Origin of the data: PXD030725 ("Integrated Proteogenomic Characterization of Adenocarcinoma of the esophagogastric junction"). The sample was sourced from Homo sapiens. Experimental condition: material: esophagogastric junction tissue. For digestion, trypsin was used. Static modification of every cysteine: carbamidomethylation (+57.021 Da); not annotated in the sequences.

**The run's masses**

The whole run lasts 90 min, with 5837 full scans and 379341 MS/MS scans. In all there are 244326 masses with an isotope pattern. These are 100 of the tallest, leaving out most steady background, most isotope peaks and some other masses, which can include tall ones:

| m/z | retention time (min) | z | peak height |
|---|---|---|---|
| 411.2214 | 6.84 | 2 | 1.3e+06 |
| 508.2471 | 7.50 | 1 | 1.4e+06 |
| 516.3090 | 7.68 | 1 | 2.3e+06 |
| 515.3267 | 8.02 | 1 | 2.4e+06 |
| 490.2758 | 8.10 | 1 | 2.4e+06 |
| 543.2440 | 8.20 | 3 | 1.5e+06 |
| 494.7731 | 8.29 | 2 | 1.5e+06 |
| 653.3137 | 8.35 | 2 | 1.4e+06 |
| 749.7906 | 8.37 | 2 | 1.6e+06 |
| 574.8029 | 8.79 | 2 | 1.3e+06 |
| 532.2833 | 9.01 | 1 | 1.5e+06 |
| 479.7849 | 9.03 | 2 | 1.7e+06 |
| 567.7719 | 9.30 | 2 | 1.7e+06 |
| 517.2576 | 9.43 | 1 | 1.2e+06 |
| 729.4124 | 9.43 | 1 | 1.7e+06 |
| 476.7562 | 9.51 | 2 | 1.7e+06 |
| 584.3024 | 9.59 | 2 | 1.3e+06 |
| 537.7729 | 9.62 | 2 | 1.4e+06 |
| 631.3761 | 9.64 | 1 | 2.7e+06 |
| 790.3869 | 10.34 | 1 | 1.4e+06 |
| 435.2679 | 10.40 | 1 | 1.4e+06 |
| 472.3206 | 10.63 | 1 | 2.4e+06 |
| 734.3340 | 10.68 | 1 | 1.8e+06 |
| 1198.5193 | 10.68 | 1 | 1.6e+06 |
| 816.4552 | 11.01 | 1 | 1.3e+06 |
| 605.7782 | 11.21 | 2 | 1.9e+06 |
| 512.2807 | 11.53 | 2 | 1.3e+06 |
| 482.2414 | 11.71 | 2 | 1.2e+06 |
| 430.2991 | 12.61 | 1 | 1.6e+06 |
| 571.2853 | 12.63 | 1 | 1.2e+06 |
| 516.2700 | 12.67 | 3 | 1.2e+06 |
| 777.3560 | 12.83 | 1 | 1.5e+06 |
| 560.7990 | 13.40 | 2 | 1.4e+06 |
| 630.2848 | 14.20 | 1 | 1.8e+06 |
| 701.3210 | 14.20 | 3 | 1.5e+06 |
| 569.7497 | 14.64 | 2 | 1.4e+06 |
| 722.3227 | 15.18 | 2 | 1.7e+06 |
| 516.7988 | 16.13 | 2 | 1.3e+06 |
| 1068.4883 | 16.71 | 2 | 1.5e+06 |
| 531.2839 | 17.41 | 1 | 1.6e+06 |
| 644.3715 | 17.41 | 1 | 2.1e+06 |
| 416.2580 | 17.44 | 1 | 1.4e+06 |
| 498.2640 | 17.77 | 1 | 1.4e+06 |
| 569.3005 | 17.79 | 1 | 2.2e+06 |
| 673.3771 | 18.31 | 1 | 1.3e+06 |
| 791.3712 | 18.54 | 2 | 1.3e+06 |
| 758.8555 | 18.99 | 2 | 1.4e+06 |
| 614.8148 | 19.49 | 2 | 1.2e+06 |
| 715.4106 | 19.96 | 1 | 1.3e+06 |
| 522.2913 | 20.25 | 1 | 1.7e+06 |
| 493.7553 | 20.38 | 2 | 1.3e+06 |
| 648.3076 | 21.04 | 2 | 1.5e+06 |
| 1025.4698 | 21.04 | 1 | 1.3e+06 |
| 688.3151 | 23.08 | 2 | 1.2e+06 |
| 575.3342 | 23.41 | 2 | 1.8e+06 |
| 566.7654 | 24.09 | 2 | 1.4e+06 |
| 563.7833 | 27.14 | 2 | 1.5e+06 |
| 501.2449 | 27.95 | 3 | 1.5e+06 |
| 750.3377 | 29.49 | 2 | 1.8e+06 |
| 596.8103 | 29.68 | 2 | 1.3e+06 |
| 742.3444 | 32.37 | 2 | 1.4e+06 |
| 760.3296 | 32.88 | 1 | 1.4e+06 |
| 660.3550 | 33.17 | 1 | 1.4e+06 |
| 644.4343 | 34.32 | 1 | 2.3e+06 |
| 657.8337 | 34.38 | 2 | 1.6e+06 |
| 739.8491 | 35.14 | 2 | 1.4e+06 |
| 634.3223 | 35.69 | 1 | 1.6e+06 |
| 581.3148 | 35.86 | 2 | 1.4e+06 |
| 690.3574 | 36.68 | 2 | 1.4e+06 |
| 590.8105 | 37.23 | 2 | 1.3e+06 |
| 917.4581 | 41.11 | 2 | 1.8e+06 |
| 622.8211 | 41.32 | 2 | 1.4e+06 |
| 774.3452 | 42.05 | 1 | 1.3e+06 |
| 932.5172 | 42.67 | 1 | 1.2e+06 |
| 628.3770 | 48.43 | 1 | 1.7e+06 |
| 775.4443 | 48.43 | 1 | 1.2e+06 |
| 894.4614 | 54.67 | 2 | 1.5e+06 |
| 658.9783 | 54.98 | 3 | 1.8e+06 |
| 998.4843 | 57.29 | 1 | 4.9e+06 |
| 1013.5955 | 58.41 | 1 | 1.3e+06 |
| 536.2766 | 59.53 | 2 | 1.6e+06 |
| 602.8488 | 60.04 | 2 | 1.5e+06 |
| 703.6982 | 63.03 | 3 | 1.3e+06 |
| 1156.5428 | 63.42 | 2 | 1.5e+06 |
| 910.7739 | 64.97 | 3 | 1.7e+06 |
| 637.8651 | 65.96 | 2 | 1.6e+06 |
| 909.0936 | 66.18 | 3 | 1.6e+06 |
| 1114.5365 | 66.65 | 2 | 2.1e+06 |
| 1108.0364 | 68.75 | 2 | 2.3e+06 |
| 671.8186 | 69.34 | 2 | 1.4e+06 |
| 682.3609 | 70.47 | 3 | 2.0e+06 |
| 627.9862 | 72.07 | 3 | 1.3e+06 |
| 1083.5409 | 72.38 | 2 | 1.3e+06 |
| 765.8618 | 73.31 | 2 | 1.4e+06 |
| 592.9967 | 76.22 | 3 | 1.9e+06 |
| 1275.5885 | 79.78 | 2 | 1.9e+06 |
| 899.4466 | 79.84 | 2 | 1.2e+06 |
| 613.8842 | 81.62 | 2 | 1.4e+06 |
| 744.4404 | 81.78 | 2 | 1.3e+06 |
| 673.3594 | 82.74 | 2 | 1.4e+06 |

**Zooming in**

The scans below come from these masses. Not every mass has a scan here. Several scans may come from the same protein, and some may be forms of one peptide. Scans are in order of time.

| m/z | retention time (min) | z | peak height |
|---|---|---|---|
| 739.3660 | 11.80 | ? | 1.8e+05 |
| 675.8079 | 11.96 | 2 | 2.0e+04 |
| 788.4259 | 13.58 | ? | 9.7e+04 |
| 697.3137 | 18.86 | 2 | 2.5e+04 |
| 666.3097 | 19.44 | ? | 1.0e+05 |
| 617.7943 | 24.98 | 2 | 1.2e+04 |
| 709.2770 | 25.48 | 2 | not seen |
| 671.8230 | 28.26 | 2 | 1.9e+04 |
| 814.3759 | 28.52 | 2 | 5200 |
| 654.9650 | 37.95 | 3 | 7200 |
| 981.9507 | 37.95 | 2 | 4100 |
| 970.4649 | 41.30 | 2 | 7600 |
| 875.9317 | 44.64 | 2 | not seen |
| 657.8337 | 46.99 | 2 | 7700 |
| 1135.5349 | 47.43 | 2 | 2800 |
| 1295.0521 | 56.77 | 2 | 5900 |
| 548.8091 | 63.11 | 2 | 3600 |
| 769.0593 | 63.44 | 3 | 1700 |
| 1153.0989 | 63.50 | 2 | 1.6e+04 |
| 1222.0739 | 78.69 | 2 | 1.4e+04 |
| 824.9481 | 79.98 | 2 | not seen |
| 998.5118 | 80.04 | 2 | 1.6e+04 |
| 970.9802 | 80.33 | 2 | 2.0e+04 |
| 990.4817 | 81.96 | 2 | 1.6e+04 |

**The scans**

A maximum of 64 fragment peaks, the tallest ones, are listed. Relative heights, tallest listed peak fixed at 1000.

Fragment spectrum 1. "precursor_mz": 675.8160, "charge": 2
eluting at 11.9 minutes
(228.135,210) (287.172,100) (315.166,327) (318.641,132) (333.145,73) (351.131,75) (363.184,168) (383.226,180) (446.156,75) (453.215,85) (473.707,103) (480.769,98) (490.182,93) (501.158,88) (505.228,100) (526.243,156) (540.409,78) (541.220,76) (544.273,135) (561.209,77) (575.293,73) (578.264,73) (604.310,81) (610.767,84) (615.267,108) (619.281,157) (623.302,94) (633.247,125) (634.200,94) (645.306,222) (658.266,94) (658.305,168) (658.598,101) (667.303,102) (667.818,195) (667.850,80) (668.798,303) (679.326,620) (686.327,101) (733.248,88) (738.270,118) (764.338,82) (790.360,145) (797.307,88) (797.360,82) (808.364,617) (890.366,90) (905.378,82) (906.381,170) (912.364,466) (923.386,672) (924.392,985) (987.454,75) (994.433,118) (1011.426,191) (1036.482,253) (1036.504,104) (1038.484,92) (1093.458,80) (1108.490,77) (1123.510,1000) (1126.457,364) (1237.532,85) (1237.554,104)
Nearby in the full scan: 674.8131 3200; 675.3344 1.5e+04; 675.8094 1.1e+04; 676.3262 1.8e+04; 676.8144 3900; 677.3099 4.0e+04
Identified fragments: y3 +ESK (363.184); y6 +STQ (679.326); y7 +E (808.364); y8 +D (923.386); y9 +L (1036.482); y10 +S (1123.510); y11 +N (1237.554); y11(2+) (619.281); b2 +IN (228.135); b3 +S (315.166); y7-H2O (790.360); y8-H2O (905.378); y11-NH3(2+) (610.767); a3 (287.172); parent-NH3(2+) (667.303)
First choice: INSLDESTQESK
Chance of being right: 99%
Runners-up: n/a
From: BRO1 domain-containing protein BROX (BROX, Q5VW32)

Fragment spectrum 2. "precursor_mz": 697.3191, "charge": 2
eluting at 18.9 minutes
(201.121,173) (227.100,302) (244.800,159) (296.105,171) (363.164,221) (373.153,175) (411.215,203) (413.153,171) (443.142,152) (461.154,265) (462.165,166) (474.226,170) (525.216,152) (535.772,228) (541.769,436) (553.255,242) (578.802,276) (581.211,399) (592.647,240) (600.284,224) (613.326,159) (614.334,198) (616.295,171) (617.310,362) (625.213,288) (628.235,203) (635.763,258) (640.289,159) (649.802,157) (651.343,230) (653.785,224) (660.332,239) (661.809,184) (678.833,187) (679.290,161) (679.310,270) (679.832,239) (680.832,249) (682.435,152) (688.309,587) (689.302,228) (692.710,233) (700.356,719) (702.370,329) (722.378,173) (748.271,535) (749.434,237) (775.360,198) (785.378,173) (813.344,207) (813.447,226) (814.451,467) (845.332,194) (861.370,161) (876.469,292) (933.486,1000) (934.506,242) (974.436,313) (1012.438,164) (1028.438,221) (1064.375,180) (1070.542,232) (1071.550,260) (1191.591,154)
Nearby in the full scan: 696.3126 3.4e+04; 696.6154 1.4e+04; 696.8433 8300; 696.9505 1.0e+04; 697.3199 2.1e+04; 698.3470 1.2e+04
Identified fragments: y8 (876.469); y9 +G (933.486); y10 +H (1070.542); y10(2+) (535.772); y11(2+) +Y (617.310); b3 +CYH (461.154); b6 +GET (748.271); b7 +L (861.370); b8 +L (974.436); b3-H2O (443.142); a2 (296.105); parent-H2O(2+) (688.309); y10 iso1 (1071.550)
First choice: CYHGETLLASDK
Chance of being right: 99%
Runners-up: n/a
From: BRO1 domain-containing protein BROX (BROX, Q5VW32)

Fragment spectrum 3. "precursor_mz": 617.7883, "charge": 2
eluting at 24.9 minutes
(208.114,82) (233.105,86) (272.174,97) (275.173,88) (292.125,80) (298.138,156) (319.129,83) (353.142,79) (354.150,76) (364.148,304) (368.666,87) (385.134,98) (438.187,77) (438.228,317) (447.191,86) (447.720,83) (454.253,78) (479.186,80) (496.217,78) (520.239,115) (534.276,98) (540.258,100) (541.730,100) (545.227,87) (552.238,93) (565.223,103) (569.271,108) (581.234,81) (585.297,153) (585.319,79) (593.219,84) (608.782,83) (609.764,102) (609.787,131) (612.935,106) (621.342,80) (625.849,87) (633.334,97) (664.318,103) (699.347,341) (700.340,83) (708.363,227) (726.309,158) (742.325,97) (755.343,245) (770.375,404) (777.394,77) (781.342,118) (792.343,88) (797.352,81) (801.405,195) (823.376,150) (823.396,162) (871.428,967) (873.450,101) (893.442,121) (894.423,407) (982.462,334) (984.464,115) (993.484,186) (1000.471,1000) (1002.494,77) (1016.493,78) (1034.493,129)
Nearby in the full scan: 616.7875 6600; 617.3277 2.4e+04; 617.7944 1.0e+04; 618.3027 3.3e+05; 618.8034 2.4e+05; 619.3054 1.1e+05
Identified fragments: y2 +QK (275.173); y3 +Y (438.228); y4 +F (585.297); y5 +N (699.347); y6 +A (770.375); y7 +T (871.428); y8 +E (1000.471); b3 +AYE (364.148); b7 (797.352); y8-H2O (982.462); b4-H2O (447.191); parent-H2O(2+) (608.782); internal ANFY (496.217)
First choice: AYETANFYQK
Chance of being right: 99%
Runners-up: n/a
From: BRO1 domain-containing protein BROX (BROX, Q5VW32)

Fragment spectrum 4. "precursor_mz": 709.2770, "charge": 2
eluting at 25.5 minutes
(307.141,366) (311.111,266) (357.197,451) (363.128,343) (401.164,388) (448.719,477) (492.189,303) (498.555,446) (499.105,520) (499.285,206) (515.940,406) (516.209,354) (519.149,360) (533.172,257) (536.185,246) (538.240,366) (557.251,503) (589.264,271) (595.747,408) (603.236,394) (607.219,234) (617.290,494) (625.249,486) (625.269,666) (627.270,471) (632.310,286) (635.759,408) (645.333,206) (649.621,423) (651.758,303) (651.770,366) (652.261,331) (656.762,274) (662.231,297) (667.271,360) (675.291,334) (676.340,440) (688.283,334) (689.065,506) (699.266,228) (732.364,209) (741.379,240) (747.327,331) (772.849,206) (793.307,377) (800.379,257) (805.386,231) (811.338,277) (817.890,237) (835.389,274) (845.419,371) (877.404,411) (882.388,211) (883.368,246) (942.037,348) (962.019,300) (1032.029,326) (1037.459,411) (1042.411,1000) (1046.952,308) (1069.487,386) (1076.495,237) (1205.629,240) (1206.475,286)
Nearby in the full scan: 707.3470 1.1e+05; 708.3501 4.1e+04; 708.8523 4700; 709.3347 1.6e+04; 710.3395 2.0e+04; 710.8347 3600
Identified fragments: y2 +CK (307.141); y6 (625.269); y7 +W (811.338); y8 +A (882.388); y9 +C (1042.411); y10(2+) +Y (603.236); y11(2+) +P (651.770); b4 (536.185); b5 +A (607.219); b6 +W (793.307)
First choice: DPYCAWSGSSCK
Chance of being right: 99%
Runners-up: n/a
From: Semaphorin-4B (SEMA4B, Q9NPR2)

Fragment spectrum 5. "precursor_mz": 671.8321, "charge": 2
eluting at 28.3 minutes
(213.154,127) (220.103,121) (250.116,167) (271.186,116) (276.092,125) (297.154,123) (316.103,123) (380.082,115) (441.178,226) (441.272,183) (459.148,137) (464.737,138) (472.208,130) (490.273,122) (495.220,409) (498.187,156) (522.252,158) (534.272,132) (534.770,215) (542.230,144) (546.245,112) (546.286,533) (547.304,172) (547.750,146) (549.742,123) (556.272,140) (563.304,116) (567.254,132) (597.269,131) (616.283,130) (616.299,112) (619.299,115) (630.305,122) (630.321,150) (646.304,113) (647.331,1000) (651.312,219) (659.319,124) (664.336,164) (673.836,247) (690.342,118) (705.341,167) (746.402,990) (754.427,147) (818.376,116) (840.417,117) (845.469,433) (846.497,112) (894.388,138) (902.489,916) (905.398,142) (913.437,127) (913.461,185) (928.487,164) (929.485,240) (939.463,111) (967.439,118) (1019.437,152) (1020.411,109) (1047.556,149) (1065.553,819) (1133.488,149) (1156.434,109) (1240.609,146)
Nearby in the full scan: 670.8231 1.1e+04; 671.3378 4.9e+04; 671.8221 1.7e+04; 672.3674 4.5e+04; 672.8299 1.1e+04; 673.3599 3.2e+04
Identified fragments: y6 (546.286); y7 +T (647.331); y8 +V (746.402); y9 +V (845.469); y10 +G (902.489); y11 +Y (1065.553); b3 +NYY (441.178); b5 +GV (597.269); y7-NH3 (630.305); a2 (250.116)
First choice: NYYGVVTGPSASK
Chance of being right: 99%
Runners-up: n/a
From: BRO1 domain-containing protein BROX (BROX, Q5VW32)

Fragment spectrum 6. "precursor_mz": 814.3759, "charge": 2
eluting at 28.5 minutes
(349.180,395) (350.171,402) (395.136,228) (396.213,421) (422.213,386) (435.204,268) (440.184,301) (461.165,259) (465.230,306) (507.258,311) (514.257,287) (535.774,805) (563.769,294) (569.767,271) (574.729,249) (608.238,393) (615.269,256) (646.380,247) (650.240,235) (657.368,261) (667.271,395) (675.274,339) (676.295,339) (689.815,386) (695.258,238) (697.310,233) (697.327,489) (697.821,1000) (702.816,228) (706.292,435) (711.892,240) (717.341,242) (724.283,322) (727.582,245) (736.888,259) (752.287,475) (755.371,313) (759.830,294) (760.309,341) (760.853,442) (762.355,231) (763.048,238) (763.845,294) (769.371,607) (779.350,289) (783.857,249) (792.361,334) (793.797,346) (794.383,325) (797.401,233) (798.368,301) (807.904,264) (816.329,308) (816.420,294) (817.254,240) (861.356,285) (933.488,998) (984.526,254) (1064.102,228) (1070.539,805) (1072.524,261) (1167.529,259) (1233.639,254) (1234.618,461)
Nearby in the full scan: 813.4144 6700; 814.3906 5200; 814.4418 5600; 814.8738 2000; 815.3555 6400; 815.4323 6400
Compared with scan 2, the neutral mass is about 234.11 Da heavier. The peaks in common include scan 2's y9, y10 and y10(2+). Shifted by that mass: that scan's b3 to 695.258 (b5 here).
Identified fragments: y6 (646.380); y9 +GET (933.488); y10 +H (1070.539); y10(2+) (535.774); y12(2+) +CY (697.327); b3 +AYC (395.136); b5 +YH (695.258); b6 +G (752.287); a6 (724.283)
First choice: AYCYHGETLLASDK
Chance of being right: 80%
Runners-up: n/a
From: BRO1 domain-containing protein BROX (BROX, Q5VW32), if the peptide is right

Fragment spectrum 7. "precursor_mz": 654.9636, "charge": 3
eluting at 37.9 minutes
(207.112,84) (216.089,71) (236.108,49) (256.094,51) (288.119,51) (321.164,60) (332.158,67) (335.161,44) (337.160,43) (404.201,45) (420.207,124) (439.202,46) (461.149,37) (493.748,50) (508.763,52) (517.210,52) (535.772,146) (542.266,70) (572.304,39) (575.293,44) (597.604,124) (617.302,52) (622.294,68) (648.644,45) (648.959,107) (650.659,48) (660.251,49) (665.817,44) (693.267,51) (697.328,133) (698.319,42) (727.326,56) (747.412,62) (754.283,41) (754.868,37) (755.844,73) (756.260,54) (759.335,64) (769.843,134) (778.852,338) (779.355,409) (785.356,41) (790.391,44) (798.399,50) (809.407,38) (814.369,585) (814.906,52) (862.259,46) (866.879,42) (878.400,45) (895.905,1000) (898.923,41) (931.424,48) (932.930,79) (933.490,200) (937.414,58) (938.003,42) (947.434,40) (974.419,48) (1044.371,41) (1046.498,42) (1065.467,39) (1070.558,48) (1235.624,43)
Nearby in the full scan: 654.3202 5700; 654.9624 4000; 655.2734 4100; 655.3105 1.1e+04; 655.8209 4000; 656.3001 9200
Compared with scan 2, this peptide measures about 569.25 Da heavier. Shared peaks include that scan's y9, y10, y10(2+) and y11(2+).
Identified fragments: y4 (420.207); y7 +TLL (747.412); y9 +GE (933.490); y10 +H (1070.558); y10(2+) (535.772); y11(2+) +Y (617.302); y12(2+) +C (697.328); y13(2+) +Y (778.852); y14(2+) +A (814.369); y15(2+) +Y (895.905); y15(3+) (597.604); y16(2+) +A (931.424); y13-H2O(2+) (769.843); parent-H2O(3+) (648.959); internal GET (288.119); y13(2+) iso1 (779.355)
First choice: TAYAYCYHGETLLASDK
Chance of being right: 99%
Runners-up: n/a
From: BRO1 domain-containing protein BROX (BROX, Q5VW32)

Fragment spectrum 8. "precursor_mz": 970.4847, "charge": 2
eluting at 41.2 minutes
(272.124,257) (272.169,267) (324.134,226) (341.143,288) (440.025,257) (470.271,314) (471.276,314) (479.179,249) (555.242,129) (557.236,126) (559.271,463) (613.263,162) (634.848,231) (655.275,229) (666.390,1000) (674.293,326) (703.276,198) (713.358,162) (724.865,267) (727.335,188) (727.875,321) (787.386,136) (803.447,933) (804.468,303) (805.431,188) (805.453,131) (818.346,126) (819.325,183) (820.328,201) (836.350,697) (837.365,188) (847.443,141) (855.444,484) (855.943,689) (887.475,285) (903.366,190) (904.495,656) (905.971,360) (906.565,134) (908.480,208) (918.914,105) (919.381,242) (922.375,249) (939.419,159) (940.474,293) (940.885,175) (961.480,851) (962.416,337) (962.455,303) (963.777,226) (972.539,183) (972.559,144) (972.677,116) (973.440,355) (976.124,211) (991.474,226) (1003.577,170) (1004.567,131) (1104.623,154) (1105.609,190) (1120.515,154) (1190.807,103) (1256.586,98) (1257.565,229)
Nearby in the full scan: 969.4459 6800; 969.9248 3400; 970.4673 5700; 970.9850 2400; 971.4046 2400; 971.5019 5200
Identified fragments: y2 +PR (272.169); y4 +PT (470.271); y6 +PV (666.390); y7 +H (803.447); y8 +T (904.495); y9 +V (1003.577); y10 +T (1104.623); y14(2+) (855.444); y15(2+) +T (905.971); b6 (836.350); y8-NH3 (887.475); b3-H2O (341.143); b5-H2O (655.275); b6-H2O (818.346); b6-NH3 (819.325); b7-H2O (919.381); b9-NH3 (1120.515); b10-H2O (1256.586); b10-NH3 (1257.565); b12-NH3(2+) (727.335); parent-H2O(2+) (961.480); y14(2+) iso1 (855.943)
First choice: ETQQWYTVTHPVPTPR
Chance of being right: 99%
Runners-up: n/a
From: Semaphorin-4B (SEMA4B, Q9NPR2)

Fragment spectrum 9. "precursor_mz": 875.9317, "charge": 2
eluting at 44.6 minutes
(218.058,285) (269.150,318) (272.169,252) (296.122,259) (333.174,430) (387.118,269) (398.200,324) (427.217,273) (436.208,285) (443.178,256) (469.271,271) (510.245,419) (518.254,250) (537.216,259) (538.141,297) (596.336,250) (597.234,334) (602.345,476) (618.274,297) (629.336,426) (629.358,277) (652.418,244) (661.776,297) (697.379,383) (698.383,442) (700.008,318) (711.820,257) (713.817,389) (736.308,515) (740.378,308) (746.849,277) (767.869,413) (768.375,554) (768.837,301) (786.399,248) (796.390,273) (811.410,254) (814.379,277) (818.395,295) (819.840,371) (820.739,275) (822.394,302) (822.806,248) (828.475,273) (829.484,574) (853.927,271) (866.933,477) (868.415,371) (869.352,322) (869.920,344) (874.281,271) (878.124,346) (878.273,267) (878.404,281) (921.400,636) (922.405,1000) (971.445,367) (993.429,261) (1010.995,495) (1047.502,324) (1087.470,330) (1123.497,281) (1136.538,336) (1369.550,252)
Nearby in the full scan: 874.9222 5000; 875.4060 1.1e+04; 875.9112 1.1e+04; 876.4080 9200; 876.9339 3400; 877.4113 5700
Identified fragments: none made
First choice: no peptide assigned

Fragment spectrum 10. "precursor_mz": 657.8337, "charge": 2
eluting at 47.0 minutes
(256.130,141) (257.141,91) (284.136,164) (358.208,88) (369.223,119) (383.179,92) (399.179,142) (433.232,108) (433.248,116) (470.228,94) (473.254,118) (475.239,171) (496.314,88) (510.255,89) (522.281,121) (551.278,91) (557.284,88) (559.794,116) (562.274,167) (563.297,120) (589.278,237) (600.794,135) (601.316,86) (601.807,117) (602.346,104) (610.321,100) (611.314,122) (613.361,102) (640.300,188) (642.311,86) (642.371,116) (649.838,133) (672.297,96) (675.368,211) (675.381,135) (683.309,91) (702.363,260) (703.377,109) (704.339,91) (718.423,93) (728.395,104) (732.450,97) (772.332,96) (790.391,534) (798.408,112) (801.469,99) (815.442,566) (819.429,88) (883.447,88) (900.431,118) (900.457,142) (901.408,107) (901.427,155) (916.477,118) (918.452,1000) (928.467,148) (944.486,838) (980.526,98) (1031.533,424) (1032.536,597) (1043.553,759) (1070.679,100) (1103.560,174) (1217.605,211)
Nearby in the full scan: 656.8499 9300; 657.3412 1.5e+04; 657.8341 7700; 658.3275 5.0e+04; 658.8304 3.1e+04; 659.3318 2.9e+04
Identified fragments: y5 (433.248); y6 +E (562.274); y7 +I (675.368); y8 +D (790.391); y9 +Q (918.452); y10 +I (1031.533); y11 +W (1217.605); b2 +PW (284.136); b5 +IQD (640.300); y4-H2O (358.208); y9-H2O (900.431); y9-NH3 (901.427); y11-NH3(2+) (600.794); a3 (369.223)
First choice: PWIQDIEGASAK
Chance of being right: 99%
Runners-up: n/a
From: Semaphorin-4B (SEMA4B, Q9NPR2)

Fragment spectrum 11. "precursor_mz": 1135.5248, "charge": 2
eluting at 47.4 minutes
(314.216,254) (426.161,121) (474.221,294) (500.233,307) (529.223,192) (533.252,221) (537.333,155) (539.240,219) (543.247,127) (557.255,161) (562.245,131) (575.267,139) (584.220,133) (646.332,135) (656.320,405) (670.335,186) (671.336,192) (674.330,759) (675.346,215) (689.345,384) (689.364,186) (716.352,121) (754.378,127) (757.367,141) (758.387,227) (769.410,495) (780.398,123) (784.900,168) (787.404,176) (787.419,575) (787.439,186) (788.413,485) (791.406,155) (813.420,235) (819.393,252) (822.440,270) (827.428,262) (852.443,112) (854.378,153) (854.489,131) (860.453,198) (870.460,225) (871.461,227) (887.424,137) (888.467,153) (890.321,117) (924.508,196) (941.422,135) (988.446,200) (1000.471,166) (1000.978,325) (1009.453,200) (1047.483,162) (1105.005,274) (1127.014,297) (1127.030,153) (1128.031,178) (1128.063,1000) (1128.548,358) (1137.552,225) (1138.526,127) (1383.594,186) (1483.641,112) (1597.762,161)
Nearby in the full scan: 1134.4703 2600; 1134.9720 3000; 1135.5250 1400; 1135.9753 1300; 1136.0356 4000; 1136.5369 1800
Identified fragments: y7 (854.378); y13 (1483.641); b5 (474.221); b6 +T (575.267); b7 +V (674.330); b8 +L (787.419); b9 +T (888.467); b6-H2O (557.255); b7-H2O (656.320); b8-H2O (769.410); b9-H2O (870.460); parent-NH3(2+) (1127.014); internal PNTES (529.223); b9-H2O iso1 (871.461)
First choice: LSSDATVLTPNTESSCDLMTK
Chance of being right: 90%
Runners-up: n/a
From: AP-1 complex-associated regulatory protein (AP1AR, Q63HQ0)

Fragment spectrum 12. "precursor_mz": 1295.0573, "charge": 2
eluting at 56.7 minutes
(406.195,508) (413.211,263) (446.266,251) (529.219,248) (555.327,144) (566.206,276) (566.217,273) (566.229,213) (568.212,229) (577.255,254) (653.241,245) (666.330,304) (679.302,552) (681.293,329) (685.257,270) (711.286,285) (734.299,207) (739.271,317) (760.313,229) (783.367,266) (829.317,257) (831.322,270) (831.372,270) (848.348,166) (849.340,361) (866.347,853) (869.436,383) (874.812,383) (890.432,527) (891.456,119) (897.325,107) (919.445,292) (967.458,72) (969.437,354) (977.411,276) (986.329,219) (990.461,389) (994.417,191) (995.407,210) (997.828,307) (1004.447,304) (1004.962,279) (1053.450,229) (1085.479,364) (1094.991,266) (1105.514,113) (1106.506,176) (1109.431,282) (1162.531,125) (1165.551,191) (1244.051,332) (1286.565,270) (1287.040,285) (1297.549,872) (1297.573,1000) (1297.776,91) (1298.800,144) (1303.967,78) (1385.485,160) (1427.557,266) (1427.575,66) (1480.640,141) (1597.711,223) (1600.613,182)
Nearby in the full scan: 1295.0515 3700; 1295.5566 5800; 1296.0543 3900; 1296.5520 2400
Identified fragments: y4 (566.217); y5 +I (679.302); y9 (1105.514); y10 +G (1162.531); y13 +GFN (1480.640); y18(2+) (1004.447); b6 (653.241); b8 +NV (866.347); b9 +Q (994.417); b10 +D (1109.431); b13 +GFN (1427.575); b8-H2O (848.348); b8-NH3 (849.340); parent-NH3(2+) (1286.565); internal ANVQ (413.211)
First choice: EDSSYANVQDGFNGDTPLICACR
Chance of being right: 90%
Runners-up: n/a
From: Ankyrin repeat domain-containing protein 22 (ANKRD22, Q5VYY1)

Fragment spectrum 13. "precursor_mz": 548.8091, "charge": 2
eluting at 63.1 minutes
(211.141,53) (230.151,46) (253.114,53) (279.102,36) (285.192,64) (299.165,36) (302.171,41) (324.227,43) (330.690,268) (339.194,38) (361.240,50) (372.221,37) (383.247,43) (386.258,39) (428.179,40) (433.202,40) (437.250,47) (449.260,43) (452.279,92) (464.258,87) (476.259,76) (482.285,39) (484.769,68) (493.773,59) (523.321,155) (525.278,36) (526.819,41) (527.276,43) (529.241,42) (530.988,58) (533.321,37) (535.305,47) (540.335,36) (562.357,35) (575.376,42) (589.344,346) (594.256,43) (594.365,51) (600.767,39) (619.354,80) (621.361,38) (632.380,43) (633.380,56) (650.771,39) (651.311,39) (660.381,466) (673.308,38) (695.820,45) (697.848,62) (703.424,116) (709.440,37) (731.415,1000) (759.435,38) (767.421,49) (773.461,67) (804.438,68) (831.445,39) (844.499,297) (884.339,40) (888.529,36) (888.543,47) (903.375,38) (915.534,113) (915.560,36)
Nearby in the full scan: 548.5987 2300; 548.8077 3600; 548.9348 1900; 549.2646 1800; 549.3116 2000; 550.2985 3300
Identified fragments: y2 +AY (253.114); y6 (621.361); y9 +PGL (888.529); b5 (476.259); b6 +I (589.344); b7 +A (660.381); b7(2+) (330.690); b8 +A (731.415); b9 +L (844.499); b10 +A (915.534); b10-H2O(2+) (449.260); a7 (632.380); a8 (703.424); internal PGLIAA (523.321)
First choice: HAPGLIAALAY
Chance of being right: 99%
Runners-up: n/a
From: BRO1 domain-containing protein BROX (BROX, Q5VW32)

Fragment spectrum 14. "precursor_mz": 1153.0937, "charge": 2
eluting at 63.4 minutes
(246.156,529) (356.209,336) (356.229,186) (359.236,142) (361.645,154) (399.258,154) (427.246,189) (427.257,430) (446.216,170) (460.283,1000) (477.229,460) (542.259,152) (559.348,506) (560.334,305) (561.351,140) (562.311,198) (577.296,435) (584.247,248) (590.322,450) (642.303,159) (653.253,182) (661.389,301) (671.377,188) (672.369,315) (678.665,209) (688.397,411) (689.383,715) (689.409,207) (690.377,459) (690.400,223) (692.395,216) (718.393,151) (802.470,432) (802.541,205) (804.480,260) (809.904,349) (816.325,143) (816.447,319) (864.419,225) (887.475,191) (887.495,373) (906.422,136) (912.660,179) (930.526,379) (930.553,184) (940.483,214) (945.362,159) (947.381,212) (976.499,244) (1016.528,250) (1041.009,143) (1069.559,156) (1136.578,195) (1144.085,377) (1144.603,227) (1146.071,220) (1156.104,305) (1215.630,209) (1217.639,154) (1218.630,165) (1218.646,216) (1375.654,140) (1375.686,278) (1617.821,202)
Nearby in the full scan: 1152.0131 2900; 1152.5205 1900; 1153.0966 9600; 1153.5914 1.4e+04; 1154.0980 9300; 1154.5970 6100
Identified fragments: y2 +AR (246.156); y3 +I (359.236); y4 +T (460.283); y5 +V (559.348); y6 +E (688.397); y7 +Q (816.447); y8 +A (887.495); y9 +E (1016.528); y11 +QA (1215.630); y12 +C (1375.654); b4 (427.257); b5 +Y (590.322); b6 +V (689.383); b7 +I (802.470); b8 +Q (930.526); b10 +CQ (1218.630); b14 (1617.821); y10-H2O (1069.559); b6-H2O (671.377); a4 (399.258); a6 (661.389); parent-H2O(2+) (1144.085); parent-NH3(2+) (1144.603); internal IEAY (477.229)
First choice: LIEAYVIQCQAEAQEVTIAR
Chance of being right: 99%
Runners-up: n/a
From: BRO1 domain-containing protein BROX (BROX, Q5VW32)

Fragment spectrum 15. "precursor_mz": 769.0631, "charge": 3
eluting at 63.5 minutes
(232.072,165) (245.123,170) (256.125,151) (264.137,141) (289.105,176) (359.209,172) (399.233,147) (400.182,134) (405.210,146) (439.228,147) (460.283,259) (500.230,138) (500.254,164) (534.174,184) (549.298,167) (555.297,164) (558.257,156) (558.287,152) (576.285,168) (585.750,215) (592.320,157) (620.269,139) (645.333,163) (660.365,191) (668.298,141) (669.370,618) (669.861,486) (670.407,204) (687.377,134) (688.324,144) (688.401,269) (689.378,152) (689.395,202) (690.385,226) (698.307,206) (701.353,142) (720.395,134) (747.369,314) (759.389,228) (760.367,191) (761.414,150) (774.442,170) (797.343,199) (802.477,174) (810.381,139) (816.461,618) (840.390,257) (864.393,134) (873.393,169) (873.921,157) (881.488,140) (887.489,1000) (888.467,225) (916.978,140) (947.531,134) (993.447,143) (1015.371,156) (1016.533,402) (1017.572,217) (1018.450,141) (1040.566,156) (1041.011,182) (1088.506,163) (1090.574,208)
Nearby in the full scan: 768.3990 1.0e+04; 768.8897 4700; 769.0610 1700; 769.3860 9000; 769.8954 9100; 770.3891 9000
Same neutral mass as scan 14, at another charge and at about the same time. Recurring here: that scan's b6, b7, y4, y6, y7, y8 and y9.
Identified fragments: y4 (460.283); y6 +EV (688.401); y7 +Q (816.461); y8 +A (887.489); y9 +E (1016.533); y12(2+) +CQA (688.324); b6 (689.395); b7 +I (802.477); b9 +QC (1090.574); y9-NH3(2+) (500.254); internal QAEA (400.182)
First choice: LIEAYVIQCQAEAQEVTIAR
Chance of being right: 90%
Runners-up: n/a
From: BRO1 domain-containing protein BROX (BROX, Q5VW32)

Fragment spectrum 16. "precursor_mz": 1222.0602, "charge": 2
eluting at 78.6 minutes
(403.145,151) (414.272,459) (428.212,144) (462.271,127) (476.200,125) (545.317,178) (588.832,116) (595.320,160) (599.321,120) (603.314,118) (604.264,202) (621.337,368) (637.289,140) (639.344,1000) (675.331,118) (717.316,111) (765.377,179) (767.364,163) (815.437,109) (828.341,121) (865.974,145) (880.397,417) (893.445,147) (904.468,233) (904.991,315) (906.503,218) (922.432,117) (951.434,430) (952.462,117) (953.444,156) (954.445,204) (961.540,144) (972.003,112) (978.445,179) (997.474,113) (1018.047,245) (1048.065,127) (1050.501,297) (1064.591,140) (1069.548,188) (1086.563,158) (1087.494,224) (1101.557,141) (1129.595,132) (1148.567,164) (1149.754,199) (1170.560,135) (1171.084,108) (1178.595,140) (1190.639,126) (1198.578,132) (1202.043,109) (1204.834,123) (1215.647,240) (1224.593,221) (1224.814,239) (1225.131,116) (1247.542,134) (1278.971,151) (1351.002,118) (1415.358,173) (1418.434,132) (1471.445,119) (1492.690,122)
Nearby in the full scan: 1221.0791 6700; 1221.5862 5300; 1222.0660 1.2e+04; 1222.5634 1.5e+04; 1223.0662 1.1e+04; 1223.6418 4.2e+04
Identified fragments: y4 (462.271); y7 +SES (765.377); y8 +D (880.397); y9 +A (951.434); y10 +V (1050.501); y17(2+) (978.445); b13 (1492.690)
First choice: SLASEDPWSCLFVADSESSTVR
Chance of being right: 80%
Runners-up: n/a
From: NHL repeat-containing protein 2 (NHLRC2, Q8NBF2), if the peptide is right

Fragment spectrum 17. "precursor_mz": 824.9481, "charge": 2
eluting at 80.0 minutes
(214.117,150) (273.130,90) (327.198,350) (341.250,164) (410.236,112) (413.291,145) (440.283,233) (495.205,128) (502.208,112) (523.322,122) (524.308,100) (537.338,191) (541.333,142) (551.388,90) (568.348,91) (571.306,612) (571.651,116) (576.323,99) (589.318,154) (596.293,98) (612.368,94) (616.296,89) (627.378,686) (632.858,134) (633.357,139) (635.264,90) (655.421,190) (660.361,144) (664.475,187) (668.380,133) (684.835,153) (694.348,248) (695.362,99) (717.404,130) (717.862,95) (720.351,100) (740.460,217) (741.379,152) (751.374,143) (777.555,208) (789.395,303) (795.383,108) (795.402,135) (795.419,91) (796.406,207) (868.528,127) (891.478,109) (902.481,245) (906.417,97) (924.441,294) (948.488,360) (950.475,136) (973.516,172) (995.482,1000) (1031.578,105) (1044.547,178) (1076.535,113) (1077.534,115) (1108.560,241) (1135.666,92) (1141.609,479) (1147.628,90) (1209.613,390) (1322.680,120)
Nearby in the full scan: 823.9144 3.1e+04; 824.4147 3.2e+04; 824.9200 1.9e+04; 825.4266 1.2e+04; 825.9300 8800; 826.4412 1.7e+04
Identified fragments: y6 (694.348); y7 +T (795.402); y8 +E (924.441); y9 +A (995.482); y10 +L (1108.560); y11 +T (1209.613); y12 +I (1322.680); b2 +VN (214.117); b3 +I (327.198); b4 +I (440.283); b5 +T (541.333); y8-H2O (906.417); y11-H2O(2+) (596.293); b5-H2O (523.322); b5-NH3 (524.308)
First choice: VNIITLAETGSLDFR
Chance of being right: 99%
Runners-up: n/a
From: Palmitoyltransferase ZDHHC13 (ZDHHC13, Q8IUH4)

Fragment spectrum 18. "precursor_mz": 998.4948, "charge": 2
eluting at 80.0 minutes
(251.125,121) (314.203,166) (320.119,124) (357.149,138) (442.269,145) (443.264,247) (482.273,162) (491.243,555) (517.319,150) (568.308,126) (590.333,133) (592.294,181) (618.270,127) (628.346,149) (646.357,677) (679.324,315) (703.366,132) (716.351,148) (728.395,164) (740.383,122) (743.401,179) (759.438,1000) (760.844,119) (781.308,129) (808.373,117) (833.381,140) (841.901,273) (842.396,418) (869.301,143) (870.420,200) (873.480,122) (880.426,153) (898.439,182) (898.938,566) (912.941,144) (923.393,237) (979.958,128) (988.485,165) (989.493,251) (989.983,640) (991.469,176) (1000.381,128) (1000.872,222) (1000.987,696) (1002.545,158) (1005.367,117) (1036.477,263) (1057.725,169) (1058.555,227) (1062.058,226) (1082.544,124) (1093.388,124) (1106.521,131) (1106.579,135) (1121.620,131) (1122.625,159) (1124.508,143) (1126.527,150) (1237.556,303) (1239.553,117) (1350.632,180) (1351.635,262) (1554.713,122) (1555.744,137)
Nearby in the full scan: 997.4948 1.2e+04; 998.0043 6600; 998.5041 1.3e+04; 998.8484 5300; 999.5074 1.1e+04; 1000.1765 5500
Compared with scan 1, this peptide measures about 645.36 Da heavier. Recurring here: that scan's y6, y7, y8, y9 and y11. Shifted by that mass: scan 1's b2 to 873.480 (b8 here).
Identified fragments: y4 (491.243); y5 +T (592.294); y6 +S (679.324); y7 +E (808.373); y8 +D (923.393); y9 +L (1036.477); y11 +NS (1237.556); y12 +I (1350.632); y14 +GF (1554.713); y15(2+) +Q (841.901); y16(2+) +L (898.439); b3 +SLL (314.203); b4 +Q (442.269); b6 +GF (646.357); b7 +I (759.438); b8 +N (873.480); y15-NH3(2+) (833.381); b6-H2O (628.346); parent-H2O(2+) (989.493); parent-NH3(2+) (989.983); y15(2+) iso1 (842.396); y12 iso1 (1351.635)
First choice: SLLQGFINSLDESTQESK
Chance of being right: 99%
Runners-up: n/a
From: BRO1 domain-containing protein BROX (BROX, Q5VW32)

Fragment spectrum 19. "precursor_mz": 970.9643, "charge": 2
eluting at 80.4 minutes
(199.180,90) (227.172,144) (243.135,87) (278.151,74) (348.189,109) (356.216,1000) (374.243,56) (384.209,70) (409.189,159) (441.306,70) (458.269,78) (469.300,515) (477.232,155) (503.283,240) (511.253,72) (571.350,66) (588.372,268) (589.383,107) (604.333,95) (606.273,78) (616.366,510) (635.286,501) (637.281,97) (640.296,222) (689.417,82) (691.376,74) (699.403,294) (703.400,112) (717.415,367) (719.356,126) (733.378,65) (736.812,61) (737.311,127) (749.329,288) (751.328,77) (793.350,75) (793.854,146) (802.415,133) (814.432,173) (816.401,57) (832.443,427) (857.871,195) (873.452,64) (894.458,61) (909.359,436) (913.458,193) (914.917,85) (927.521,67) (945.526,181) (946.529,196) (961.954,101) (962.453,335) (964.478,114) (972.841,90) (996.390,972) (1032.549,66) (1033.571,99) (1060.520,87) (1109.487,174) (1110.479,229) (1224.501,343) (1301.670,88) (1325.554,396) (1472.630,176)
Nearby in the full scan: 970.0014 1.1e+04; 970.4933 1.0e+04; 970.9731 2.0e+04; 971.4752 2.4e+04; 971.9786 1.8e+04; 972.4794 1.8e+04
Identified fragments: y2 +MK (278.151); y3 +M (409.189); y5 +PE (635.286); y6 +N (749.329); y7 +C (909.359); y8 +S (996.390); y9 +L (1109.487); y10 +D (1224.501); y11 +T (1325.554); y12 +F (1472.630); y12(2+) (736.812); y13(2+) +L (793.350); y14(2+) +E (857.871); b2 +LL (227.172); b3 +E (356.216); b4 +L (469.300); b5 +F (616.366); b6 +T (717.415); b7 +D (832.443); b8 +L (945.526); b9 +S (1032.549); b6-H2O (699.403); b7-H2O (814.432); b8-H2O (927.521); a2 (199.180); a4 (441.306); a5 (588.372); a6 (689.417); parent-H2O(2+) (961.954); parent-NH3(2+) (962.453); internal LE (243.135); internal LFTD (477.232); internal LELF (503.283); b8 iso1 (946.529)
First choice: LLELFTDLSCNPEMMK
Chance of being right: 99%
Runners-up: n/a
From: BRO1 domain-containing protein BROX (BROX, Q5VW32)
Probably co-isolated: LYAYEPADTALLLDNMK [z=2] - b3 (348.189); b4 (511.253); b5 (640.296); y12 (1301.670)

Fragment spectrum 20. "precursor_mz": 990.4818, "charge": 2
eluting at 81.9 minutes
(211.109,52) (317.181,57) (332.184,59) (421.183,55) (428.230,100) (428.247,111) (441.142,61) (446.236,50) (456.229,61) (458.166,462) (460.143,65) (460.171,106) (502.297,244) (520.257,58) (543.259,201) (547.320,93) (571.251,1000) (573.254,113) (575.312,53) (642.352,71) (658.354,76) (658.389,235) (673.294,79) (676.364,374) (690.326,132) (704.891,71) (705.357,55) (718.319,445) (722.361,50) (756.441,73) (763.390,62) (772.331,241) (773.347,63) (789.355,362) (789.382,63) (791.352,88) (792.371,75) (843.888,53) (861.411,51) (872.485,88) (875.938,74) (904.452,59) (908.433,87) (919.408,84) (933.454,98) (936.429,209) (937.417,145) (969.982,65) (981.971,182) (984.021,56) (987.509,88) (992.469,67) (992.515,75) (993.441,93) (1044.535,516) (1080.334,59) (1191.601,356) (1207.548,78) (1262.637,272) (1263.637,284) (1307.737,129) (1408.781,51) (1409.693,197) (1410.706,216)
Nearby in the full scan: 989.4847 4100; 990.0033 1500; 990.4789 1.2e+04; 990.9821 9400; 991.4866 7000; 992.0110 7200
Identified fragments: y5 (502.297); y7 +GV (658.389); y9 +VD (872.485); y10 +D (987.509); y11 +G (1044.535); y12 +F (1191.601); y13 +A (1262.637); y14 +F (1409.693); y14(2+) (705.357); b4 (458.166); b5 +L (571.251); b6 +F (718.319); b7 +A (789.355); b8 +F (936.429); b9 +G (993.441); b11 +DV (1207.548); y4-NH3 (428.247); y9-NH3(2+) (428.230); y17-NH3(2+) (875.938); b4-NH3 (441.142); b7-NH3 (772.331); b8-NH3 (919.408); a5 (543.259); a6 (690.326); a8 (908.433); parent-NH3(2+) (981.971); internal PMNL (456.229); y13 iso1 (1263.637); y14 iso1 (1410.706)
First choice: DPMNLFAFGDVDGVGINAK
Chance of being right: 98%
Runners-up: n/a
From: NHL repeat-containing protein 2 (NHLRC2, Q8NBF2)

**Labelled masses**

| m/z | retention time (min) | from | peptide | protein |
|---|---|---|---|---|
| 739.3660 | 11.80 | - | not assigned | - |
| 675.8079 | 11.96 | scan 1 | INSLDESTQESK | BROX |
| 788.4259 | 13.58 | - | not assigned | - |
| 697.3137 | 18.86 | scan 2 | CYHGETLLASDK | BROX |
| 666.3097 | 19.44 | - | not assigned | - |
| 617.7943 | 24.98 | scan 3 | AYETANFYQK | BROX |
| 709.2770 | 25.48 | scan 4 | DPYCAWSGSSCK | SEMA4B |
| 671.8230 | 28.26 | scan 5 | NYYGVVTGPSASK | BROX |
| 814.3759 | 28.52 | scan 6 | AYCYHGETLLASDK (uncertain) | BROX, if the peptide is right |
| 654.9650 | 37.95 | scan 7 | TAYAYCYHGETLLASDK | BROX |
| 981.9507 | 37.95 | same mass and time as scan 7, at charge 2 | TAYAYCYHGETLLASDK | BROX |
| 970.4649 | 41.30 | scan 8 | ETQQWYTVTHPVPTPR | SEMA4B |
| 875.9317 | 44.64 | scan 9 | not assigned | - |
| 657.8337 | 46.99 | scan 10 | PWIQDIEGASAK | SEMA4B |
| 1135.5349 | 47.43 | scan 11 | LSSDATVLTPNTESSCDLMTK | AP1AR |
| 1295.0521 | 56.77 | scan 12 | EDSSYANVQDGFNGDTPLICACR | ANKRD22 |
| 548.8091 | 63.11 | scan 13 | HAPGLIAALAY | BROX |
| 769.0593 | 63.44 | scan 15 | LIEAYVIQCQAEAQEVTIAR | BROX |
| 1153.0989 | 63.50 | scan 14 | LIEAYVIQCQAEAQEVTIAR | BROX |
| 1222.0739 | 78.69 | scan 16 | SLASEDPWSCLFVADSESSTVR (uncertain) | NHLRC2, if the peptide is right |
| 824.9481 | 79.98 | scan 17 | VNIITLAETGSLDFR | ZDHHC13 |
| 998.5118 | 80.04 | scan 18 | SLLQGFINSLDESTQESK | BROX |
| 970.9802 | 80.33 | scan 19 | LLELFTDLSCNPEMMK | BROX |
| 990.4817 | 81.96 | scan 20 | DPMNLFAFGDVDGVGINAK | NHLRC2 |

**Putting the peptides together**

- Scans 1, 2, 3, 5, 7, 13, 14, 15, 18 and 19: 9 peptides of BRO1 domain-containing protein BROX (BROX, Q5VW32). These scans cover residues 19-31, 43-58, 66-83, 179-198, 204-222 and 250-266 of its 411 residues. Scan 6 may belong here too.
- Scans 4, 8 and 10: 3 peptides of Semaphorin-4B (SEMA4B, Q9NPR2). These scans cover residues 380-395, 540-551 and 564-575 of its 837 residues.